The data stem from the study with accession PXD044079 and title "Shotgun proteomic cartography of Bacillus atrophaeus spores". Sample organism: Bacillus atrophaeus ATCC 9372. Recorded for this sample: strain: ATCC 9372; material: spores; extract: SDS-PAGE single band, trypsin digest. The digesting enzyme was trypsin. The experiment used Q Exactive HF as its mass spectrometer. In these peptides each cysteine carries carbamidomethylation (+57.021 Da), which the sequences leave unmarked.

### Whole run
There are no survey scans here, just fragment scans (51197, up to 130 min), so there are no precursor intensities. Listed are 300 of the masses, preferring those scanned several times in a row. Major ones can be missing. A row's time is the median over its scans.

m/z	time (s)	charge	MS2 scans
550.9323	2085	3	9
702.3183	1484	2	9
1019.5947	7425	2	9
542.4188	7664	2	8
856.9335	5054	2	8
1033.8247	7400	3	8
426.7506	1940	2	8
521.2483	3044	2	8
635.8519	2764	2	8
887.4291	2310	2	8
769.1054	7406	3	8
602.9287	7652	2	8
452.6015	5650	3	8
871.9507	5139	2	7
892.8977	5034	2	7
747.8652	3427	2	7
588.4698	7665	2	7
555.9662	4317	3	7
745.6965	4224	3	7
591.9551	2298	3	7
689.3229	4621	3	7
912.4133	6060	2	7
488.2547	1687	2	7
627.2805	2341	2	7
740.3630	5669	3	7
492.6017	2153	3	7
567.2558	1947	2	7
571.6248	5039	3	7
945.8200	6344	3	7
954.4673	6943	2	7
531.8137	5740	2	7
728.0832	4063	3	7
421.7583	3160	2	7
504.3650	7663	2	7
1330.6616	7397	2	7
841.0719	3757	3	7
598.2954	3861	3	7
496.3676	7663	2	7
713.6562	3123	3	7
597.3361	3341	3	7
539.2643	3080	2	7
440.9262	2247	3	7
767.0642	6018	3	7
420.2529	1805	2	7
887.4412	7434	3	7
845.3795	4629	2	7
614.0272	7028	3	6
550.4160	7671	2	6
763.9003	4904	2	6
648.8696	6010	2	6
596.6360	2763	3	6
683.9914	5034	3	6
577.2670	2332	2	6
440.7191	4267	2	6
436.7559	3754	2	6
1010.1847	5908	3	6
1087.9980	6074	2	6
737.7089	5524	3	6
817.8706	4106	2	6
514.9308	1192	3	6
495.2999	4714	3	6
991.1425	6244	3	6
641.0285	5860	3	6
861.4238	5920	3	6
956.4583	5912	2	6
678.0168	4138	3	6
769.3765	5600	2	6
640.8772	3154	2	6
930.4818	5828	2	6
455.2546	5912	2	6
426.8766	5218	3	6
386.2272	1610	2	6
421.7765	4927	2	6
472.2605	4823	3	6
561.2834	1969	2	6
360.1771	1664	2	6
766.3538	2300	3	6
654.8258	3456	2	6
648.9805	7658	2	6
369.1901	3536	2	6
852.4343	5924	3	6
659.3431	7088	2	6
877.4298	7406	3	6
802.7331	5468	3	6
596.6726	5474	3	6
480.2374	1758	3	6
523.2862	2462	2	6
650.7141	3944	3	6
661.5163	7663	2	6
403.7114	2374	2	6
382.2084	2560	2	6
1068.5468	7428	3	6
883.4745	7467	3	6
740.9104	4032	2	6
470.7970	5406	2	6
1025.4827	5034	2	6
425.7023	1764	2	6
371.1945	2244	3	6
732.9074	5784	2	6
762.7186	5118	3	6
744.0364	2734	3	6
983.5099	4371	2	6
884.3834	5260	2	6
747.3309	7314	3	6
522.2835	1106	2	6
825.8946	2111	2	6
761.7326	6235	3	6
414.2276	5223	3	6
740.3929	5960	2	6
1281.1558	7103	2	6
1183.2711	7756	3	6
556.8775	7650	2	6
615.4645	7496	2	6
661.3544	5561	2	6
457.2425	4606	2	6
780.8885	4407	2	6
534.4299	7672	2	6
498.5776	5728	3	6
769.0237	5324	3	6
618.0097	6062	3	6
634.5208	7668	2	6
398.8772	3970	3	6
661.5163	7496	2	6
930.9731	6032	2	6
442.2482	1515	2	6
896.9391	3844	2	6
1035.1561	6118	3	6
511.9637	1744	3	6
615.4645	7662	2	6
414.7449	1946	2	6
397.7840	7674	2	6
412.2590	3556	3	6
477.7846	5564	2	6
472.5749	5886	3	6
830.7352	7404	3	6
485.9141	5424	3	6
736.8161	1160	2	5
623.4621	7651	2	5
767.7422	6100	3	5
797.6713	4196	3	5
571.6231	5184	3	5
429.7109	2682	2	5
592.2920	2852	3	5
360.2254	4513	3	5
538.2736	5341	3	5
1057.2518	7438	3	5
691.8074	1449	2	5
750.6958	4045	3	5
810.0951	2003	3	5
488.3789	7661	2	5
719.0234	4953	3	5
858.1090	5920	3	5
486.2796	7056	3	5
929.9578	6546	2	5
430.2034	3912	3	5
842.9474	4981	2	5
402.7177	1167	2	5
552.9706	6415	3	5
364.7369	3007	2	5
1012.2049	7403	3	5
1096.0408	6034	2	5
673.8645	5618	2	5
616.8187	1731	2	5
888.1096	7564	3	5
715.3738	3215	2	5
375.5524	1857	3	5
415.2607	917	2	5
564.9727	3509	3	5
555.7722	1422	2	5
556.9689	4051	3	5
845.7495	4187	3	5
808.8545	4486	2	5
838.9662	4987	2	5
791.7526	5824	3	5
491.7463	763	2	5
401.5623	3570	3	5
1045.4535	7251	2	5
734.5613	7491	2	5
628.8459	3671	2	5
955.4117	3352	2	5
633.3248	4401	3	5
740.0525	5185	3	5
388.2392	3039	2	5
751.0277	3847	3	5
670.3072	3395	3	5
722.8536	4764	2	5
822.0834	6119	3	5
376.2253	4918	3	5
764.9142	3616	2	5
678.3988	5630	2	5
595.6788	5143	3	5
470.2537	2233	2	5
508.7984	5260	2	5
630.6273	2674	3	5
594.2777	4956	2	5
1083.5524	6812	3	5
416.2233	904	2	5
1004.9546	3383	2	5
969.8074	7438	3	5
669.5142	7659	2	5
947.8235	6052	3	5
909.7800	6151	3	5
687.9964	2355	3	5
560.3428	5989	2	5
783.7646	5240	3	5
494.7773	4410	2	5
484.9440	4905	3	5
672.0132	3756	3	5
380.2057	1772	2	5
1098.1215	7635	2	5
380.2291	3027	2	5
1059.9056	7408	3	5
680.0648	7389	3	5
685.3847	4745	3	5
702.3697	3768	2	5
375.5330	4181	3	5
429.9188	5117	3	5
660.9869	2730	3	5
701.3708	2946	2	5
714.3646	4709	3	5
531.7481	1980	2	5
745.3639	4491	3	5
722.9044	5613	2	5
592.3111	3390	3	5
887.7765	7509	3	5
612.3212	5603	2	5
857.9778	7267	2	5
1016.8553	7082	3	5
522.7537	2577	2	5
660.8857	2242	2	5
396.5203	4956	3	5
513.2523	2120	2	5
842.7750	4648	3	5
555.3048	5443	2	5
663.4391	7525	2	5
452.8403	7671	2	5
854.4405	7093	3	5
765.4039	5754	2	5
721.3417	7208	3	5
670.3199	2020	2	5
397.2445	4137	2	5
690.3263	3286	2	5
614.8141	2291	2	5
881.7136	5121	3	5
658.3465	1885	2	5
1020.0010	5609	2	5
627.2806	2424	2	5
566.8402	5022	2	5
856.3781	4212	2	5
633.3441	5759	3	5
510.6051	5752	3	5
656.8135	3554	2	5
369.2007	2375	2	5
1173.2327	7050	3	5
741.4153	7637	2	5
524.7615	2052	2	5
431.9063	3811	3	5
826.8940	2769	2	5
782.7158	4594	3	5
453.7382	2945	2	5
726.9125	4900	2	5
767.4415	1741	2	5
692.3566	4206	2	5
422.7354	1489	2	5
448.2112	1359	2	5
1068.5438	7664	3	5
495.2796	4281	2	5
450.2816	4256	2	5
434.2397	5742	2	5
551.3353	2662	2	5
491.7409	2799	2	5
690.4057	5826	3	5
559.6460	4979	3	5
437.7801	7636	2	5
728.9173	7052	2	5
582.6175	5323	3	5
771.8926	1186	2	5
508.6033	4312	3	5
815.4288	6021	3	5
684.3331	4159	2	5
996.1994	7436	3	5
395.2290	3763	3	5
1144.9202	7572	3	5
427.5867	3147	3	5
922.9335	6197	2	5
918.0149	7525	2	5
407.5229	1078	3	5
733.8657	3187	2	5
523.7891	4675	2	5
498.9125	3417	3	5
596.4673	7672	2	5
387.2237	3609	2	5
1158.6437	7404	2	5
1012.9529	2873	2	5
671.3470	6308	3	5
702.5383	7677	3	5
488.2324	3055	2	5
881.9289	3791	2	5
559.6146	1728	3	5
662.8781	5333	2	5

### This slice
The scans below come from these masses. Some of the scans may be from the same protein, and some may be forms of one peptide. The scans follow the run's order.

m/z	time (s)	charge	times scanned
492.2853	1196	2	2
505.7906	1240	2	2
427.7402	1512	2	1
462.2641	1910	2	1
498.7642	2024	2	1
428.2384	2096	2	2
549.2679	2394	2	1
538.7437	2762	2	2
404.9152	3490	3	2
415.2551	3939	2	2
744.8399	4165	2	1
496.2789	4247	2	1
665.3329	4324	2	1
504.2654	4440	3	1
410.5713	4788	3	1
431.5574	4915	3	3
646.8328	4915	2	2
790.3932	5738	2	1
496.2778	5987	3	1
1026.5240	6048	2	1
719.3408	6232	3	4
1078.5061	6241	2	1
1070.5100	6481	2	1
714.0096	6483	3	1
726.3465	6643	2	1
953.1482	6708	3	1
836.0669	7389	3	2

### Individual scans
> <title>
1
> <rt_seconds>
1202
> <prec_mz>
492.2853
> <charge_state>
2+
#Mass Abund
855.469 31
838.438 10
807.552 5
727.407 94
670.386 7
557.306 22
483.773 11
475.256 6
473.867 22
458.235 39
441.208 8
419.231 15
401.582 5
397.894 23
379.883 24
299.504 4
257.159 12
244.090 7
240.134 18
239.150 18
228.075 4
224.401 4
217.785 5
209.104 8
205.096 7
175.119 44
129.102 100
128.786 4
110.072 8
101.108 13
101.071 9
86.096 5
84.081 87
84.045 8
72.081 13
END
Call: KQGIVPADR, 99%
Fragment ions:
imm V	72.081
imm Q-NH3	84.045
imm K-NH3	84.081
imm L/I	86.096
imm Q	101.071
a1	101.108
y1	175.119
b2-H2O	239.150
b2-NH3	240.134
b2	257.159
y8-H2O²⁺	419.231
y4-NH3	441.208
y4	458.235
prec-NH3²⁺	483.773
y5	557.306
y6	670.386
y7	727.407
y8-NH3	838.438
y8	855.469

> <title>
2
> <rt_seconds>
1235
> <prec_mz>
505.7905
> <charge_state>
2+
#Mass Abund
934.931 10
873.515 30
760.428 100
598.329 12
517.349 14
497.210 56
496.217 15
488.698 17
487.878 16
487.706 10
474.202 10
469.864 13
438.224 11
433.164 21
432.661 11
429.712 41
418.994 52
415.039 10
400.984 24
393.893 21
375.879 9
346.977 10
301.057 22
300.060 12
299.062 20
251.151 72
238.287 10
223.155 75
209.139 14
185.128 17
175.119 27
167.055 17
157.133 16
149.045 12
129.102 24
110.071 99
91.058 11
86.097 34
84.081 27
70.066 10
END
Call: HLGADLTKR, 99%
Fragment ions:
imm K-NH3	84.081
imm L/I	86.097
imm H	110.071
y1	175.119
a2	223.155
b2	251.151
y4	517.349
y7	760.428
y8	873.515

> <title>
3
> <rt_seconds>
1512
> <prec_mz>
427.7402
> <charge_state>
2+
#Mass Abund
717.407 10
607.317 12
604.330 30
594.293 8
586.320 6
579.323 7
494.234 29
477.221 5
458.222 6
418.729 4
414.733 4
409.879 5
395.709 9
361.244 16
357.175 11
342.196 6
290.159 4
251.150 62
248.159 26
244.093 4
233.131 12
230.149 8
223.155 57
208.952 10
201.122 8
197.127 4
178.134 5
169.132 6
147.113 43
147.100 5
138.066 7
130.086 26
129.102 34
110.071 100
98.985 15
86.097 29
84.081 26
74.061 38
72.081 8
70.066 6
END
Compared with scan 2, this peptide measures about 156.10 Da lighter. Recurring here: that scan's b2. Shifted by that mass: that scan's y4 to 361.244 (y3 here), y7 to 604.330 (y6 here), y8 to 717.407 (y7 here).
Call: HLGADLTK, 99%
Fragment ions:
imm T	74.061
imm K-NH3	84.081
imm L/I	86.097
imm H	110.071
y1-H2O	129.102
y1-NH3	130.086
y1	147.113
a2	223.155
y2-H2O	230.149
internal-GAD	244.093
y2	248.159
b2	251.150
b3-H2O	290.159
internal-LGAD	357.175
y3	361.244
prec-H2O²⁺	418.729
b5	494.234
a6	579.323
y6-H2O	586.320
y6	604.330
b6	607.317
y7	717.407

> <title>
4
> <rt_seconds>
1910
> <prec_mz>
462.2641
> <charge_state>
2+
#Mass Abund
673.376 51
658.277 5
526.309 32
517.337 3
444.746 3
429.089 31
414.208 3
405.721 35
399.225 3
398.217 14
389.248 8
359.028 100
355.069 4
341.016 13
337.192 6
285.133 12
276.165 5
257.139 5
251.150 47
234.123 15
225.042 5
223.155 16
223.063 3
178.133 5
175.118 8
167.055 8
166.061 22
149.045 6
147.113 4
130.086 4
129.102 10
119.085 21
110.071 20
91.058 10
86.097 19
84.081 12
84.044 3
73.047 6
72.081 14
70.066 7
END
Call: LHFHITR, 99%
Fragment ions:
imm L/I	86.097
imm H	110.071
y1	175.118
a2	223.155
b2	251.150
internal-HF-CO	257.139
y2	276.165
internal-HF	285.133
y5²⁺	337.192
y3	389.248
b3	398.217
y6²⁺	405.721
y4	526.309
y5	673.376

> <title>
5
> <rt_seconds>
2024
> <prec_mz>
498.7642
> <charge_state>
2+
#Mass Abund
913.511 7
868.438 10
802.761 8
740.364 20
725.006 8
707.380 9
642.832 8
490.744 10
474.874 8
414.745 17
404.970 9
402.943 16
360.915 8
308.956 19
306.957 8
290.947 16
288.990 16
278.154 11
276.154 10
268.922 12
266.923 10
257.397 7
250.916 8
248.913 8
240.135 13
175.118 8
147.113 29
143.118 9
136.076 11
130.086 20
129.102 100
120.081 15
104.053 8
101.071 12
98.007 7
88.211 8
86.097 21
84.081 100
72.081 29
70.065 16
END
Call: KQYADLMK, 85%
Fragment ions:
imm K-NH3	84.081
imm L/I	86.097
imm Q	101.071
imm M	104.053
y1-H2O	129.102
y1-NH3	130.086
imm Y	136.076
y1	147.113
b2-NH3	240.135
y2	278.154
y6	740.364
y7	868.438

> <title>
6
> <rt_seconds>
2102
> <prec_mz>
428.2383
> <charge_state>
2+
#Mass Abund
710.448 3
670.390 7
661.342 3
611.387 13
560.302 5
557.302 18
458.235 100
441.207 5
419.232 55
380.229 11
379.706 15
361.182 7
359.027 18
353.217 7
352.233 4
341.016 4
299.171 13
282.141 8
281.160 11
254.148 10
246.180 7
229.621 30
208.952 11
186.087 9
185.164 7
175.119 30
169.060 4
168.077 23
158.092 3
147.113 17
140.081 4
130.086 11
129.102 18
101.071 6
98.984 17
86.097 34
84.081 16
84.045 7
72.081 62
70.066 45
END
Relative to scan 1, the neutral mass is about 128.09 Da lighter. The peaks in common include that scan's y1, y4, y5 and y6.
Call: QGIVPADR, 99%
Fragment ions:
imm P	70.066
imm V	72.081
imm Q-NH3	84.045
imm L/I	86.097
a1	101.071
a2	158.092
b2-H2O	168.077
b2-NH3	169.060
y1	175.119
b2	186.087
y4²⁺	229.621
b3-H2O	281.160
b3-NH3	282.141
b3	299.171
y3	361.182
b4-H2O	380.229
prec-H2O²⁺	419.232
y4-NH3	441.207
y4	458.235
y5	557.302
y6	670.390

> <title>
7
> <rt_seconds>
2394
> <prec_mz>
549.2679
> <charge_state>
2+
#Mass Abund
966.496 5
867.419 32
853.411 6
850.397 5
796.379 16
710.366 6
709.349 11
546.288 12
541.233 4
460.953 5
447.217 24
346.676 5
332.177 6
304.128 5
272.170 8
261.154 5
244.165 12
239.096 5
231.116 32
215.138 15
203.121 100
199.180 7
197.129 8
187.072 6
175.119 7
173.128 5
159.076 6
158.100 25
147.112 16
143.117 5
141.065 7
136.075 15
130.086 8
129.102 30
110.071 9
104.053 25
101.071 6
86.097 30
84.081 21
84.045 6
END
Call: MVASYVGENK, 99%
Fragment ions:
imm E-H2O	84.045
imm K-NH3	84.081
imm M	104.053
y1-H2O	129.102
y1-NH3	130.086
imm Y	136.075
internal-AS-H2O	141.065
y1	147.112
internal-AS	159.076
internal-GE	187.072
a2	203.121
b2	231.116
y2	261.154
y4	447.217
y5	546.288
y6	709.349
y7	796.379
y8-NH3	850.397
y8	867.419
y9	966.496

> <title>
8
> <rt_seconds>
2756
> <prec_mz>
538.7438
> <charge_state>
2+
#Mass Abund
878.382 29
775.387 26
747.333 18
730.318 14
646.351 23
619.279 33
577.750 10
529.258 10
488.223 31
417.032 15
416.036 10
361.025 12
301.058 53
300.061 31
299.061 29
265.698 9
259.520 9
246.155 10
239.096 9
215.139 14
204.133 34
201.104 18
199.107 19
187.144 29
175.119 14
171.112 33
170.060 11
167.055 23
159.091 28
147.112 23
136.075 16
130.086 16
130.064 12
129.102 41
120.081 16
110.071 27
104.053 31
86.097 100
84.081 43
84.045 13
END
Call: TPMQWNDGK, 99%
Fragment ions:
imm Q-NH3	84.045
imm K-NH3	84.081
imm M	104.053
y1-H2O	129.102
y1-NH3	130.086
y1	147.112
imm W	159.091
a2	171.112
b2	199.107
y2	204.133
y8²⁺	488.223
y5	619.279
y6-NH3	730.318
y6	747.333
y7	878.382

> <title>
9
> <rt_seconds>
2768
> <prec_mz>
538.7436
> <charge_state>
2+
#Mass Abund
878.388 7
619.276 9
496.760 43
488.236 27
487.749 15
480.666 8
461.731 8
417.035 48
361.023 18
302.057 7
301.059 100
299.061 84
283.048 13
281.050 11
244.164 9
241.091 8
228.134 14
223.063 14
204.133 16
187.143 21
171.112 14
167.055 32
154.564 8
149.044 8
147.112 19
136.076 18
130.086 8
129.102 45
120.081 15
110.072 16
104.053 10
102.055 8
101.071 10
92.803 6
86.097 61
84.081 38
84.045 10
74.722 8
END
Same precursor as scan 8 and at about the same time. Shared peaks include scan 8's y1, y2, y5 and y7.
Call: TPMQWNDGK, 90%
Fragment ions:
imm Q-NH3	84.045
imm K-NH3	84.081
imm Q	101.071
imm M	104.053
y1-H2O	129.102
y1-NH3	130.086
y1	147.112
a2	171.112
y2	204.133
y5	619.276
y7	878.388

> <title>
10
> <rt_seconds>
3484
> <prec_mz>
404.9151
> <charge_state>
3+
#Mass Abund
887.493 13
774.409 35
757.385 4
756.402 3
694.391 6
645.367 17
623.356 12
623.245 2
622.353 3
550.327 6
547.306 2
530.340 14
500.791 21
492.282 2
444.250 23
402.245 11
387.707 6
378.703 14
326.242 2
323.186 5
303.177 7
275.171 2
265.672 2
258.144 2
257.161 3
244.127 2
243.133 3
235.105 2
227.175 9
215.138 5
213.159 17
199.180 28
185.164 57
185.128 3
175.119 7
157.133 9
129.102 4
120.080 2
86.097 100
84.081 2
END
Call: LVLLEDKVQR, 99%
Fragment ions:
imm K-NH3	84.081
imm L/I	86.097
y1	175.119
a2	185.164
internal-LL-CO	199.180
b2	213.159
internal-LE-CO	215.138
internal-LL	227.175
internal-LE	243.133
internal-DK	244.127
y4-NH3²⁺	257.161
y4²⁺	265.672
y2	303.177
y5²⁺	323.186
b3	326.242
y6-H2O²⁺	378.703
y6²⁺	387.707
y3	402.245
y7²⁺	444.250
y8-NH3²⁺	492.282
y8²⁺	500.791
y4	530.340
y9²⁺	550.327
y5	645.367
y6-H2O	756.402
y6-NH3	757.385
y6	774.409
y7	887.493

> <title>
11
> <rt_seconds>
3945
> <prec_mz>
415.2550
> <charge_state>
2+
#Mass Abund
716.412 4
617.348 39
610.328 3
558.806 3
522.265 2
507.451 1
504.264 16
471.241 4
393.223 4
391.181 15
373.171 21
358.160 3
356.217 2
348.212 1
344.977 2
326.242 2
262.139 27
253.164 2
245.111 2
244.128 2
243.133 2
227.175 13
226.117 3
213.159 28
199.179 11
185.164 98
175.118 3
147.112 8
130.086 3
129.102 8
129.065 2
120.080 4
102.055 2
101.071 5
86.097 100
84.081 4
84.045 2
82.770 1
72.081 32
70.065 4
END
Against scan 10, the neutral mass is about 383.23 Da lighter. Shared peaks include scan 10's b2 and b3. Shifted by that mass: scan 10's y4 to 147.112 (y1 here), y5 to 262.139 (y2 here), y6 to 391.181 (y3 here), y7 to 504.264 (y4 here).
Call: LVLLEDK, 99%
Fragment ions:
imm V	72.081
imm E-H2O	84.045
imm K-NH3	84.081
imm L/I	86.097
imm E	102.055
y1-H2O	129.102
y1-NH3	130.086
y1	147.112
a2	185.164
internal-LL-CO	199.179
b2	213.159
internal-LL	227.175
internal-LE	243.133
y2-H2O	244.128
y2-NH3	245.111
y2	262.139
b3	326.242
internal-LLE	356.217
internal-LED	358.160
y3-H2O	373.171
y3	391.181
internal-LLED	471.241
y4	504.264
y5	617.348
y6	716.412

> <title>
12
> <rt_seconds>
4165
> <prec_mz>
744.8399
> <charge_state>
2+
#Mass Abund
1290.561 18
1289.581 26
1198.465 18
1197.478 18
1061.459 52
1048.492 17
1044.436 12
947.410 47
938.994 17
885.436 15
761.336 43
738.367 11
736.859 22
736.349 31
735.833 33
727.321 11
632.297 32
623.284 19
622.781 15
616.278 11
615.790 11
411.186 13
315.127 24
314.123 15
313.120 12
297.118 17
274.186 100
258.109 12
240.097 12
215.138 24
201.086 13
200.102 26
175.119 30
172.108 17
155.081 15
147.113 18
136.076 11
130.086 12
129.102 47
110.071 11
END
Call: QADLNWENEDVR, 99%
Fragment ions:
a2	172.108
y1	175.119
b2	200.102
y2	274.186
b3-H2O	297.118
b3	315.127
b4-NH3	411.186
y5	632.297
prec-H2O²⁺	735.833
y6	761.336
y7	947.410
y8-NH3	1044.436
y8	1061.459
b10-H2O	1197.478
b10-NH3	1198.465
y10	1289.581

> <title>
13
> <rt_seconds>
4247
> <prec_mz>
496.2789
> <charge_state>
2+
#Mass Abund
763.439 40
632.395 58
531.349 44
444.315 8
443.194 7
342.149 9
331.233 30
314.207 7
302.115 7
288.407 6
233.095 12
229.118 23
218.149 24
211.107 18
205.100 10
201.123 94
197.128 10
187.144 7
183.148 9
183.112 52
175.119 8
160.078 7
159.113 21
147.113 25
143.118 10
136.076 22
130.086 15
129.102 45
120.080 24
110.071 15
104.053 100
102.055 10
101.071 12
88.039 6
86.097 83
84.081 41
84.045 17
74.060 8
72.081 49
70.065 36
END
Call: EVMTSILAK, 99%
Fragment ions:
imm V	72.081
imm T	74.060
imm E-H2O	84.045
imm K-NH3	84.081
imm L/I	86.097
a1	102.055
imm M	104.053
y1-H2O	129.102
y1-NH3	130.086
y1	147.113
a2	201.123
internal-MT-CO	205.100
b2-H2O	211.107
y2	218.149
b2	229.118
internal-MT	233.095
y3-NH3	314.207
y3	331.233
b3-H2O	342.149
b4-H2O	443.194
y4	444.315
y5	531.349
y6	632.395
y7	763.439

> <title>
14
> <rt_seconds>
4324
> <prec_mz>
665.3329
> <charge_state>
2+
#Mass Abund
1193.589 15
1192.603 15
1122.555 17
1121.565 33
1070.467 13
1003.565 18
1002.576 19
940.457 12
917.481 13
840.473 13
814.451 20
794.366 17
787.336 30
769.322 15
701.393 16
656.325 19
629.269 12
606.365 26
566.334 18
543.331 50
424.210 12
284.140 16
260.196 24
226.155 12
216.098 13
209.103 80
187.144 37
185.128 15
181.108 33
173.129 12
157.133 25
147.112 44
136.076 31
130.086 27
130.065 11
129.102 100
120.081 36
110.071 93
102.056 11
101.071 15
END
Call: HAGFTDGTPWLK, 99%
Fragment ions:
imm H	110.071
imm F	120.081
y1-H2O	129.102
y1-NH3	130.086
y1	147.112
a2	181.108
b2	209.103
y2	260.196
internal-PW	284.140
y4	543.331
b6	629.269
prec-H2O²⁺	656.325
y6	701.393
b8-H2O	769.322
b8	787.336
y8	917.481
b10	1070.467
y10	1121.565
y11	1192.603

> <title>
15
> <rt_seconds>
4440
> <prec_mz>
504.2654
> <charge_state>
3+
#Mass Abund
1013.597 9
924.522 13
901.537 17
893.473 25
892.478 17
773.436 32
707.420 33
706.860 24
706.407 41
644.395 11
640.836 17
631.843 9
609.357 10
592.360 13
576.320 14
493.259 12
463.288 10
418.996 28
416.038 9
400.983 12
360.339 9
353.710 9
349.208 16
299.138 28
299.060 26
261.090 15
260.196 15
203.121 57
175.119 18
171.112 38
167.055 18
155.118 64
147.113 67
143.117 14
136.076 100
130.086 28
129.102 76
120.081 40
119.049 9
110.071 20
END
Call: VMESYKEAAELIK, 99%
Fragment ions:
y1-H2O	129.102
y1-NH3	130.086
imm Y	136.076
y1	147.113
a2	203.121
y2	260.196
y10²⁺	576.320
y11-H2O²⁺	631.843
y11²⁺	640.836
y6	644.395
y7	773.436
y8	901.537
Probably co-isolated: IGEPFLTTK/2 at m/z 503.28, with b2 171.112, y3 349.208, y5 609.357, y6 706.407, y8 892.478

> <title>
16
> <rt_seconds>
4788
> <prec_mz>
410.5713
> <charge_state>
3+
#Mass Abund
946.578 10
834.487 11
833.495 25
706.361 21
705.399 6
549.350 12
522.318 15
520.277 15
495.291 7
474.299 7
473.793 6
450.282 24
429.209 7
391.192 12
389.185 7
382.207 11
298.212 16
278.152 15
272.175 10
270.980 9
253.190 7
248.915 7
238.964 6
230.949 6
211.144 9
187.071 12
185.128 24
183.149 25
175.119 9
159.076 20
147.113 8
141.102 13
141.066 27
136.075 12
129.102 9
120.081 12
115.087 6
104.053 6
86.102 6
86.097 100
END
Call: ADPLGNLVFRK, 99%
Fragment ions:
imm L/I	86.097
imm F	120.081
y1-H2O	129.102
y1	147.113
a2	159.076
internal-PL-CO	183.149
b2	187.071
internal-PL	211.144
internal-PLGN	382.207
y3	450.282
y8²⁺	473.793
y8²⁺ M+1	474.299
internal-PLGNL	495.291
y9²⁺	522.318
y4	549.350
y7	833.495
y8	946.578

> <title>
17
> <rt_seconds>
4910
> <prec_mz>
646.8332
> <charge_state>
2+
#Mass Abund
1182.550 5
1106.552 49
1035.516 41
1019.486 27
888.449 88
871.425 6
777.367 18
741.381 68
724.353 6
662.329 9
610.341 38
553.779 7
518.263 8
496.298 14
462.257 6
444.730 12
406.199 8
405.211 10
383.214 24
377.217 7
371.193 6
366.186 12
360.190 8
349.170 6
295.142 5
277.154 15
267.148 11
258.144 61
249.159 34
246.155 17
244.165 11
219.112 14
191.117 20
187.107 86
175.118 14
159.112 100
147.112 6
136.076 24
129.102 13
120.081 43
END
Call: SVAFFMNIHAR, 99%
Fragment ions:
imm F	120.081
a2	159.112
y1	175.118
b2	187.107
internal-AF-CO	191.117
internal-AF	219.112
y2	246.155
b3	258.144
internal-FF-CO	267.148
internal-FF	295.142
y3-NH3	366.186
y6²⁺	371.193
a4	377.217
y3	383.214
b4	405.211
y7²⁺	444.730
y4	496.298
y8²⁺	518.263
y9²⁺	553.779
y5	610.341
y6-NH3	724.353
y6	741.381
y7-NH3	871.425
y7	888.449
y8	1035.516
y9	1106.552

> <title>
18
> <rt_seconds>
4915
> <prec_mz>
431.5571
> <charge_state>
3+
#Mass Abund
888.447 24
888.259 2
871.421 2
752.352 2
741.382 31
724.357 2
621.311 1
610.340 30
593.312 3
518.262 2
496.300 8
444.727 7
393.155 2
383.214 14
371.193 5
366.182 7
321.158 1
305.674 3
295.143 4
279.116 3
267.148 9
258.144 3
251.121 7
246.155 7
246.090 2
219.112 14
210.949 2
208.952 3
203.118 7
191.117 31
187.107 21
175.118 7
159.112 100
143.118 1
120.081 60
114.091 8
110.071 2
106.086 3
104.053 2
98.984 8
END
The same neutral mass as scan 17, at another charge and at about the same time. Recurring here: scan 17's y3, y4, y5, y6, y6²⁺, y7, y7²⁺ and y8²⁺.
Call: SVAFFMNIHAR, 99%
Fragment ions:
imm M	104.053
imm H	110.071
imm F	120.081
a2	159.112
y1	175.118
b2	187.107
internal-AF-CO	191.117
internal-AF	219.112
internal-MN	246.090
y2	246.155
internal-FM-CO	251.121
b3	258.144
internal-FF-CO	267.148
internal-FM	279.116
internal-FF	295.143
y5²⁺	305.674
internal-AFF	366.182
y6²⁺	371.193
y3	383.214
internal-FMN	393.155
y7²⁺	444.727
y4	496.300
y8²⁺	518.262
y5-NH3	593.312
y5	610.340
y6-NH3	724.357
y6	741.382
y7-NH3	871.421
y7	888.447

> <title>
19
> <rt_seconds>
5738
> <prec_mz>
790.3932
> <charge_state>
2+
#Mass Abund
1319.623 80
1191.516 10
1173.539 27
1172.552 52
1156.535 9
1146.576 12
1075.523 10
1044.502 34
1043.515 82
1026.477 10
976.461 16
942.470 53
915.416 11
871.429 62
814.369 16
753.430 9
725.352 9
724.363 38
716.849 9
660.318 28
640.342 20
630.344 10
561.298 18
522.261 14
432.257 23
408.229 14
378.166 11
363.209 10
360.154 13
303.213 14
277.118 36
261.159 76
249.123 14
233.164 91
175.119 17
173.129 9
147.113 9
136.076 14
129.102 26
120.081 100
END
Call: FLFETAFYEERK, 99%
Fragment ions:
imm F	120.081
y1-H2O	129.102
imm Y	136.076
y1	147.113
a2	233.164
internal-FE-CO	249.123
b2	261.159
internal-FE	277.118
y2	303.213
internal-FET-H2O	360.154
internal-FET	378.166
b3	408.229
y3	432.257
y8²⁺	522.261
y4	561.298
y10²⁺	660.318
y11²⁺	716.849
y5	724.363
y6	871.429
y7	942.470
y8-NH3	1026.477
y8	1043.515
y9	1172.552
y10	1319.623

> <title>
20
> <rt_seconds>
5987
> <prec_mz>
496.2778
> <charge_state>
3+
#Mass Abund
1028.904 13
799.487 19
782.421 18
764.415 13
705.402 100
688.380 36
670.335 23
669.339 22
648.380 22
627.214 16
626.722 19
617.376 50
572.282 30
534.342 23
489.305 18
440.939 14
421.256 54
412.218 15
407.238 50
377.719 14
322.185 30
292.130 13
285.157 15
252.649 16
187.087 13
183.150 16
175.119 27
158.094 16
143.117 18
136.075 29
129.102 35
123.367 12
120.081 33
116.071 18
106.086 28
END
Call: AWKADPLGNLVFR, 99%
Fragment ions:
imm F	120.081
y1-NH3	158.094
y1	175.119
internal-LGN	285.157
y2	322.185
internal-KADP	412.218
y3	421.256
y4	534.342
b5	572.282
y5	648.380
b6	669.339
y6-NH3	688.380
y6	705.402
b7-H2O	764.415
b7	782.421

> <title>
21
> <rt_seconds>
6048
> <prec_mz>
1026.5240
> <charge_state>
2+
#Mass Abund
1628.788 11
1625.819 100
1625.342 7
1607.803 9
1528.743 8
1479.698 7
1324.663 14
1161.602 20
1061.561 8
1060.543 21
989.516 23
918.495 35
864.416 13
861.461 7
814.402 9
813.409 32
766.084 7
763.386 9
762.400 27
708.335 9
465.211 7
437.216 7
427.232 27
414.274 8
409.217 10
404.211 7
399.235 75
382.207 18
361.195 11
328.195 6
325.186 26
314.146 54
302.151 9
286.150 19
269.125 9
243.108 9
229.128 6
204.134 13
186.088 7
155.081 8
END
Call: AGGAGIPGFYTAAGVGTTVAEGK, 99%
Fragment ions:
internal-PG	155.081
b3	186.088
y2	204.134
internal-GGAG	243.108
a5	286.150
internal-PGF	302.151
b5	314.146
internal-GIPG	325.186
a6	399.235
y4	404.211
b6-H2O	409.217
b6	427.232
internal-PGFY	465.211
y8	762.400
y17²⁺	813.409
y9	861.461
y10	918.495
y11	989.516
y12	1060.543
y13	1161.602
y14	1324.663
y16	1528.743
y17-H2O	1607.803
y17	1625.819

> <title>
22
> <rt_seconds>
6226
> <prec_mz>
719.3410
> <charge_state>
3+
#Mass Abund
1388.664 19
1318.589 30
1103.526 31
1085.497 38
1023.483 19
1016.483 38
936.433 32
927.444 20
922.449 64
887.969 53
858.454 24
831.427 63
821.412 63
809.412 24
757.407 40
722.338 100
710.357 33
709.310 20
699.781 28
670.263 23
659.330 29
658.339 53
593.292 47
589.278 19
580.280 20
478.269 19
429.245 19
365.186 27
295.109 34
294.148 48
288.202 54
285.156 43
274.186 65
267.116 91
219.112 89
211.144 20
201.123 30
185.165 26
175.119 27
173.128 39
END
Call: YMALLHDTASMTVEDLAM(ox)K, 99%
Fragment ions:
a2	267.116
y2	294.148
b2	295.109
y3	365.186
y4	478.269
y5	593.292
y6-CH4SO	658.339
y6	722.338
y7-CH4SO	757.407
y7	821.412
y8-CH4SO	858.454
y8	922.449
b8-H2O	927.444
b9	1016.483
b10-H2O	1085.497
b10	1103.526

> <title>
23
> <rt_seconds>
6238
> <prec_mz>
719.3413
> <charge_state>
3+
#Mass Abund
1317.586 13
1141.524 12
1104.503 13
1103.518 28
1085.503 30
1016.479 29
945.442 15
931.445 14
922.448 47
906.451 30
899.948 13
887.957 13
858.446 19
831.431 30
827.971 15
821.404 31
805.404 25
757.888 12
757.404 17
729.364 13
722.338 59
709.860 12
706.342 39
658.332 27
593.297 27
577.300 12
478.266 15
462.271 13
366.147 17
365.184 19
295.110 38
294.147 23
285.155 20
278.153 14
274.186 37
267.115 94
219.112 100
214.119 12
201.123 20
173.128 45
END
The same precursor as scan 22 and at about the same time. The peaks in common include that scan's b10, y2, y3, y4, y5, y6, y7 and y8.
Call: YMALLHDTASMTVEDLAM(ox)K, 98%
Fragment ions:
internal-TV-CO	173.128
internal-TV	201.123
a2	267.115
y2	294.147
b2	295.110
y3	365.184
b3	366.147
y4	478.266
y5	593.297
y6	722.338
b6	729.364
y7-CH4SO	757.404
y7	821.404
y8	922.448
y17²⁺	931.445
b8	945.442
b9	1016.479
b10-H2O	1085.503
b10	1103.518
b12-H2O	1317.586

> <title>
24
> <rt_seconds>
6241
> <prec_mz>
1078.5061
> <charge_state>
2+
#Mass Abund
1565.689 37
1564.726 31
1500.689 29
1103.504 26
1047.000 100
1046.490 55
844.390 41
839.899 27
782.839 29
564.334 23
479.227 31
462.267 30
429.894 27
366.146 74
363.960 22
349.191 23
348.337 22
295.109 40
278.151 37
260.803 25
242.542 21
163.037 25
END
The same neutral mass as scan 23, in a different charge state and at about the same time. A modification may sit on another residue here, which would move the fragments between the two sites. Recurring here: that scan's b2, b3 and b10.
Call: YMALLHDTASM(ox)TVEDLAMK, 99%
Fragment ions:
y2	278.151
b2	295.109
y3	349.191
b3	366.146
y4	462.267
b4	479.227
y14²⁺	782.839
b7	844.390
b10	1103.504
y14-CH4SO	1500.689

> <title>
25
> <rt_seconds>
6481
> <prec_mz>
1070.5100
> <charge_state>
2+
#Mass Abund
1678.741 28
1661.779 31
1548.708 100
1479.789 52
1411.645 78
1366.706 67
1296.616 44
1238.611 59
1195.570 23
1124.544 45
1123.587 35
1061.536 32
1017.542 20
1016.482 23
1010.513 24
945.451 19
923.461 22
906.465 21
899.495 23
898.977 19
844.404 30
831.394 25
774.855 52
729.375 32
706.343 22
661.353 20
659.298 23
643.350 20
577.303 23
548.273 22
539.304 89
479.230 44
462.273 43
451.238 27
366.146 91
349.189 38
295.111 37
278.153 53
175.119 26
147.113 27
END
Compared with scan 24, this peptide measures about 15.99 Da lighter. The peaks in common include scan 24's b2, b3, b4, b7, y2, y3 and y4. Shifted by that mass, divided by the ion's charge: that scan's y14²⁺ to 774.855.
Call: YMALLHDTASMTVEDLAMK, 99%
Fragment ions:
y1	147.113
y2	278.153
b2	295.111
y3	349.189
b3	366.146
a4	451.238
y4	462.273
b4	479.230
y5	577.303
b12-H2O²⁺	659.298
y6	706.343
b6	729.375
y14²⁺	774.855
y15²⁺	831.394
b7	844.404
y8	906.465
y17²⁺	923.461
b8	945.451
b9	1016.482
y10	1124.544
y11	1195.570
y12	1296.616
y13	1411.645
y14	1548.708
y15	1661.779
b15	1678.741
Probably co-isolated: LTEFGIIKDLNEIDGIGHR/2 at m/z 1070.58, with y1 175.119, y5 539.304, b5 548.273, b6 661.353, y10 1123.587, y11 1238.611, y12 1366.706, y13 1479.789

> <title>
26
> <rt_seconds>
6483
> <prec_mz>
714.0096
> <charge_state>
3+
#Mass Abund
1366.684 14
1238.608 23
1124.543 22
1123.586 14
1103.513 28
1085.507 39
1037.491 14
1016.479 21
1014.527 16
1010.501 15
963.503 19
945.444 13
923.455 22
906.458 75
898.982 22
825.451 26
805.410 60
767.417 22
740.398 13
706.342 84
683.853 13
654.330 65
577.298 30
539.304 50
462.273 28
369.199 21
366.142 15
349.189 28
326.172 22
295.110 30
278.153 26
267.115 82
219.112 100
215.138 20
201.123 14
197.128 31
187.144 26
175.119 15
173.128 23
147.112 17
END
Same neutral mass as scan 25, at another charge and at about the same time. Recurring here: scan 25's y1, y2, y3, y4, y5, y6, y8 and y17²⁺.
Call: YMALLHDTASMTVEDLAMK, 99%
Fragment ions:
y1	147.112
internal-TV-CO	173.128
internal-TV	201.123
a2	267.115
y2	278.153
b2	295.110
y3	349.189
y4	462.273
y5	577.298
y6	706.342
y7	805.410
y8	906.458
y17²⁺	923.455
b8	945.444
b9	1016.479
y9	1037.491
b10-H2O	1085.507
b10	1103.513
Probably co-isolated: LTEFGIIKDLNEIDGIGHR/3 at m/z 714.05, with y1 175.119, b2 215.138, y3 369.199, y5 539.304, y6 654.330, y7 767.417, y9 1010.501, y10 1123.586, y11 1238.608

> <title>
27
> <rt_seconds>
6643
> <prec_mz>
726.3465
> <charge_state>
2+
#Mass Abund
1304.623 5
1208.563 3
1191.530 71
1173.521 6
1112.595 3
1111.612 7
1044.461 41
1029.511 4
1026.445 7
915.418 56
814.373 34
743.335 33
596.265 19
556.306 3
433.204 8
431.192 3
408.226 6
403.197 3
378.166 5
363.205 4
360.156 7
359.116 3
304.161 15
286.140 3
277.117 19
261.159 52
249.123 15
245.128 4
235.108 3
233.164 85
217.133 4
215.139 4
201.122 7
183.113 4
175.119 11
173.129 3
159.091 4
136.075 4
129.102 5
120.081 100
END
Compared with scan 19, the neutral mass is about 128.09 Da lighter. The peaks in common include that scan's b2 and b3. Moved by the same mass: scan 19's y2 to 175.119 (y1 here), y3 to 304.161 (y2 here), y4 to 433.204 (y3 here), y5 to 596.265 (y4 here), y6 to 743.335 (y5 here).
Call: FLFETAFYEER, 99%
Fragment ions:
imm F	120.081
imm Y	136.075
y1	175.119
a2	233.164
internal-FE-CO	249.123
b2	261.159
internal-FE	277.117
y2	304.161
internal-FET-H2O	360.156
internal-FET	378.166
b3	408.226
y3	433.204
y4	596.265
y5	743.335
y6	814.373
y7	915.418
y8-H2O	1026.445
y8	1044.461
y9-H2O	1173.521
y9	1191.530
y10	1304.623

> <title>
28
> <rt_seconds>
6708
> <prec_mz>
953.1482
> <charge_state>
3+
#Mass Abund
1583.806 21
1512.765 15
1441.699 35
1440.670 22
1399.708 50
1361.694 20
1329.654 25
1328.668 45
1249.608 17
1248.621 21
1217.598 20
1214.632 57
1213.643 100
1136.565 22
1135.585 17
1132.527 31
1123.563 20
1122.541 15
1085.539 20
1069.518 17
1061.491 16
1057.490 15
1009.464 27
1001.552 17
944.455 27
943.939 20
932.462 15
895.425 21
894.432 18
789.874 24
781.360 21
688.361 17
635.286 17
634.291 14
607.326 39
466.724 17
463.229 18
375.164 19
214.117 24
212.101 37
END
Call: VNPNYTSINAAEALADPDSILSYYKK, 90%
Fragment ions:
b2	214.117
internal-PNY	375.164
y10²⁺	607.326
y5	688.361
y8	1001.552
b10-NH3	1057.490
y21²⁺	1135.585
y10	1213.643
y11	1328.668
y12	1399.708
b14-NH3	1441.699
y13	1512.765
y14	1583.806

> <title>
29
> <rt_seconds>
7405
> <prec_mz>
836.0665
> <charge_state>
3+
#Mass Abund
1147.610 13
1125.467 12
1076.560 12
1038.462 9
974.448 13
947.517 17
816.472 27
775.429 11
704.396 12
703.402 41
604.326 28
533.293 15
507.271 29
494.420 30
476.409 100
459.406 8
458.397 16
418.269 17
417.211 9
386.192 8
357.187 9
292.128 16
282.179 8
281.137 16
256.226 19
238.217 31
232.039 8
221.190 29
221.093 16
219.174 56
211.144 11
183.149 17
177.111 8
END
Call: GYAM(ox)NVAETASTFAEMIVADATVK, 90%
Fragment ions:
b2	221.093
b3	292.128
y4	418.269
y5	533.293
y6	604.326
y7	703.402
y8	816.472
y9	947.517
y10	1076.560
y11	1147.610

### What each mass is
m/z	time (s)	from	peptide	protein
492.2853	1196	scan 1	KQGIVPADR	Oligoendopeptidase F (A0ABN3ZHZ2)
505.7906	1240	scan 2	HLGADLTKR	Oligoendopeptidase F (A0ABN3ZHZ2)
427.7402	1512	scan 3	HLGADLTK	Oligoendopeptidase F (A0ABN3ZHZ2)
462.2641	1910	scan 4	LHFHITR	Oligoendopeptidase F (A0ABN3ZHZ2)
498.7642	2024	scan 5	KQYADLMK	oligo-1,6-glucosidase (A0ABM5M4A6)
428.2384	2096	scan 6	QGIVPADR	Oligoendopeptidase F (A0ABN3ZHZ2)
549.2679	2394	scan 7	MVASYVGENK	ScoA (A0ABN3ZFS5)
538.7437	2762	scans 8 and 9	TPMQWNDGK	oligo-1,6-glucosidase (A0ABM5M4A6)
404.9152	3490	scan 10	LVLLEDKVQR	Oligoendopeptidase F (A0ABN3ZHZ2)
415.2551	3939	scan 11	LVLLEDK	Oligoendopeptidase F (A0ABN3ZHZ2)
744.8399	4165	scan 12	QADLNWENEDVR	oligo-1,6-glucosidase (A0ABM5M4A6)
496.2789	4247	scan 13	EVMTSILAK	oligo-1,6-glucosidase (A0ABM5M4A6)
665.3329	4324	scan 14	HAGFTDGTPWLK	oligo-1,6-glucosidase (A0ABM5M4A6)
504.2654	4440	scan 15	VMESYKEAAELIK	ScoA (A0ABN3ZFS5)
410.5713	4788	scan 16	ADPLGNLVFRK	ScoA (A0ABN3ZFS5)
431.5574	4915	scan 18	SVAFFMNIHAR	Oligoendopeptidase F (A0ABN3ZHZ2)
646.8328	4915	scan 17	SVAFFMNIHAR	Oligoendopeptidase F (A0ABN3ZHZ2)
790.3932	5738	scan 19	FLFETAFYEERK	Oligoendopeptidase F (A0ABN3ZHZ2)
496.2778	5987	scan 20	AWKADPLGNLVFR	ScoA (A0ABN3ZFS5)
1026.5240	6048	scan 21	AGGAGIPGFYTAAGVGTTVAEGK	ScoA (A0ABN3ZFS5)
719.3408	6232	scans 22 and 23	YMALLHDTASMTVEDLAM(ox)K	Oligoendopeptidase F (A0ABN3ZHZ2)
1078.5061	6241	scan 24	YMALLHDTASM(ox)TVEDLAMK	Oligoendopeptidase F (A0ABN3ZHZ2)
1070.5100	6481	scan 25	YMALLHDTASMTVEDLAMK	Oligoendopeptidase F (A0ABN3ZHZ2)
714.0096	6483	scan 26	YMALLHDTASMTVEDLAMK	Oligoendopeptidase F (A0ABN3ZHZ2)
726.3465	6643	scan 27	FLFETAFYEER	Oligoendopeptidase F (A0ABN3ZHZ2)
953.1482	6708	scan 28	VNPNYTSINAAEALADPDSILSYYKK	oligo-1,6-glucosidase (A0ABM5M4A6)
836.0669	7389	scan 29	GYAM(ox)NVAETASTFAEMIVADATVK	Oligoendopeptidase F (A0ABN3ZHZ2)

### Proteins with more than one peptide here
- Scans 1, 2, 3, 4, 6, 10, 11, 17, 18, 19, 22, 23, 24, 25, 26, 27 and 29: 12 peptides of Oligoendopeptidase F (BATR1942_14395, A0ABN3ZHZ2). These scans cover residues 404-427, 436-476, 505-511 and 544-571 of its 594 residues.
- Scans 5, 8, 9, 12, 13, 14 and 28: 6 peptides of oligo-1,6-glucosidase (BATR1942_20050, A0ABM5M4A6). These scans cover residues 167-178, 406-414, 421-467 and 473-480 of its 561 residues.
- Scans 7, 15, 16, 20 and 21: 5 peptides of ScoA (BATR1942_17515, A0ABN3ZFS5). These scans cover residues 6-18, 75-84, 111-133 and 158-171 of its 233 residues.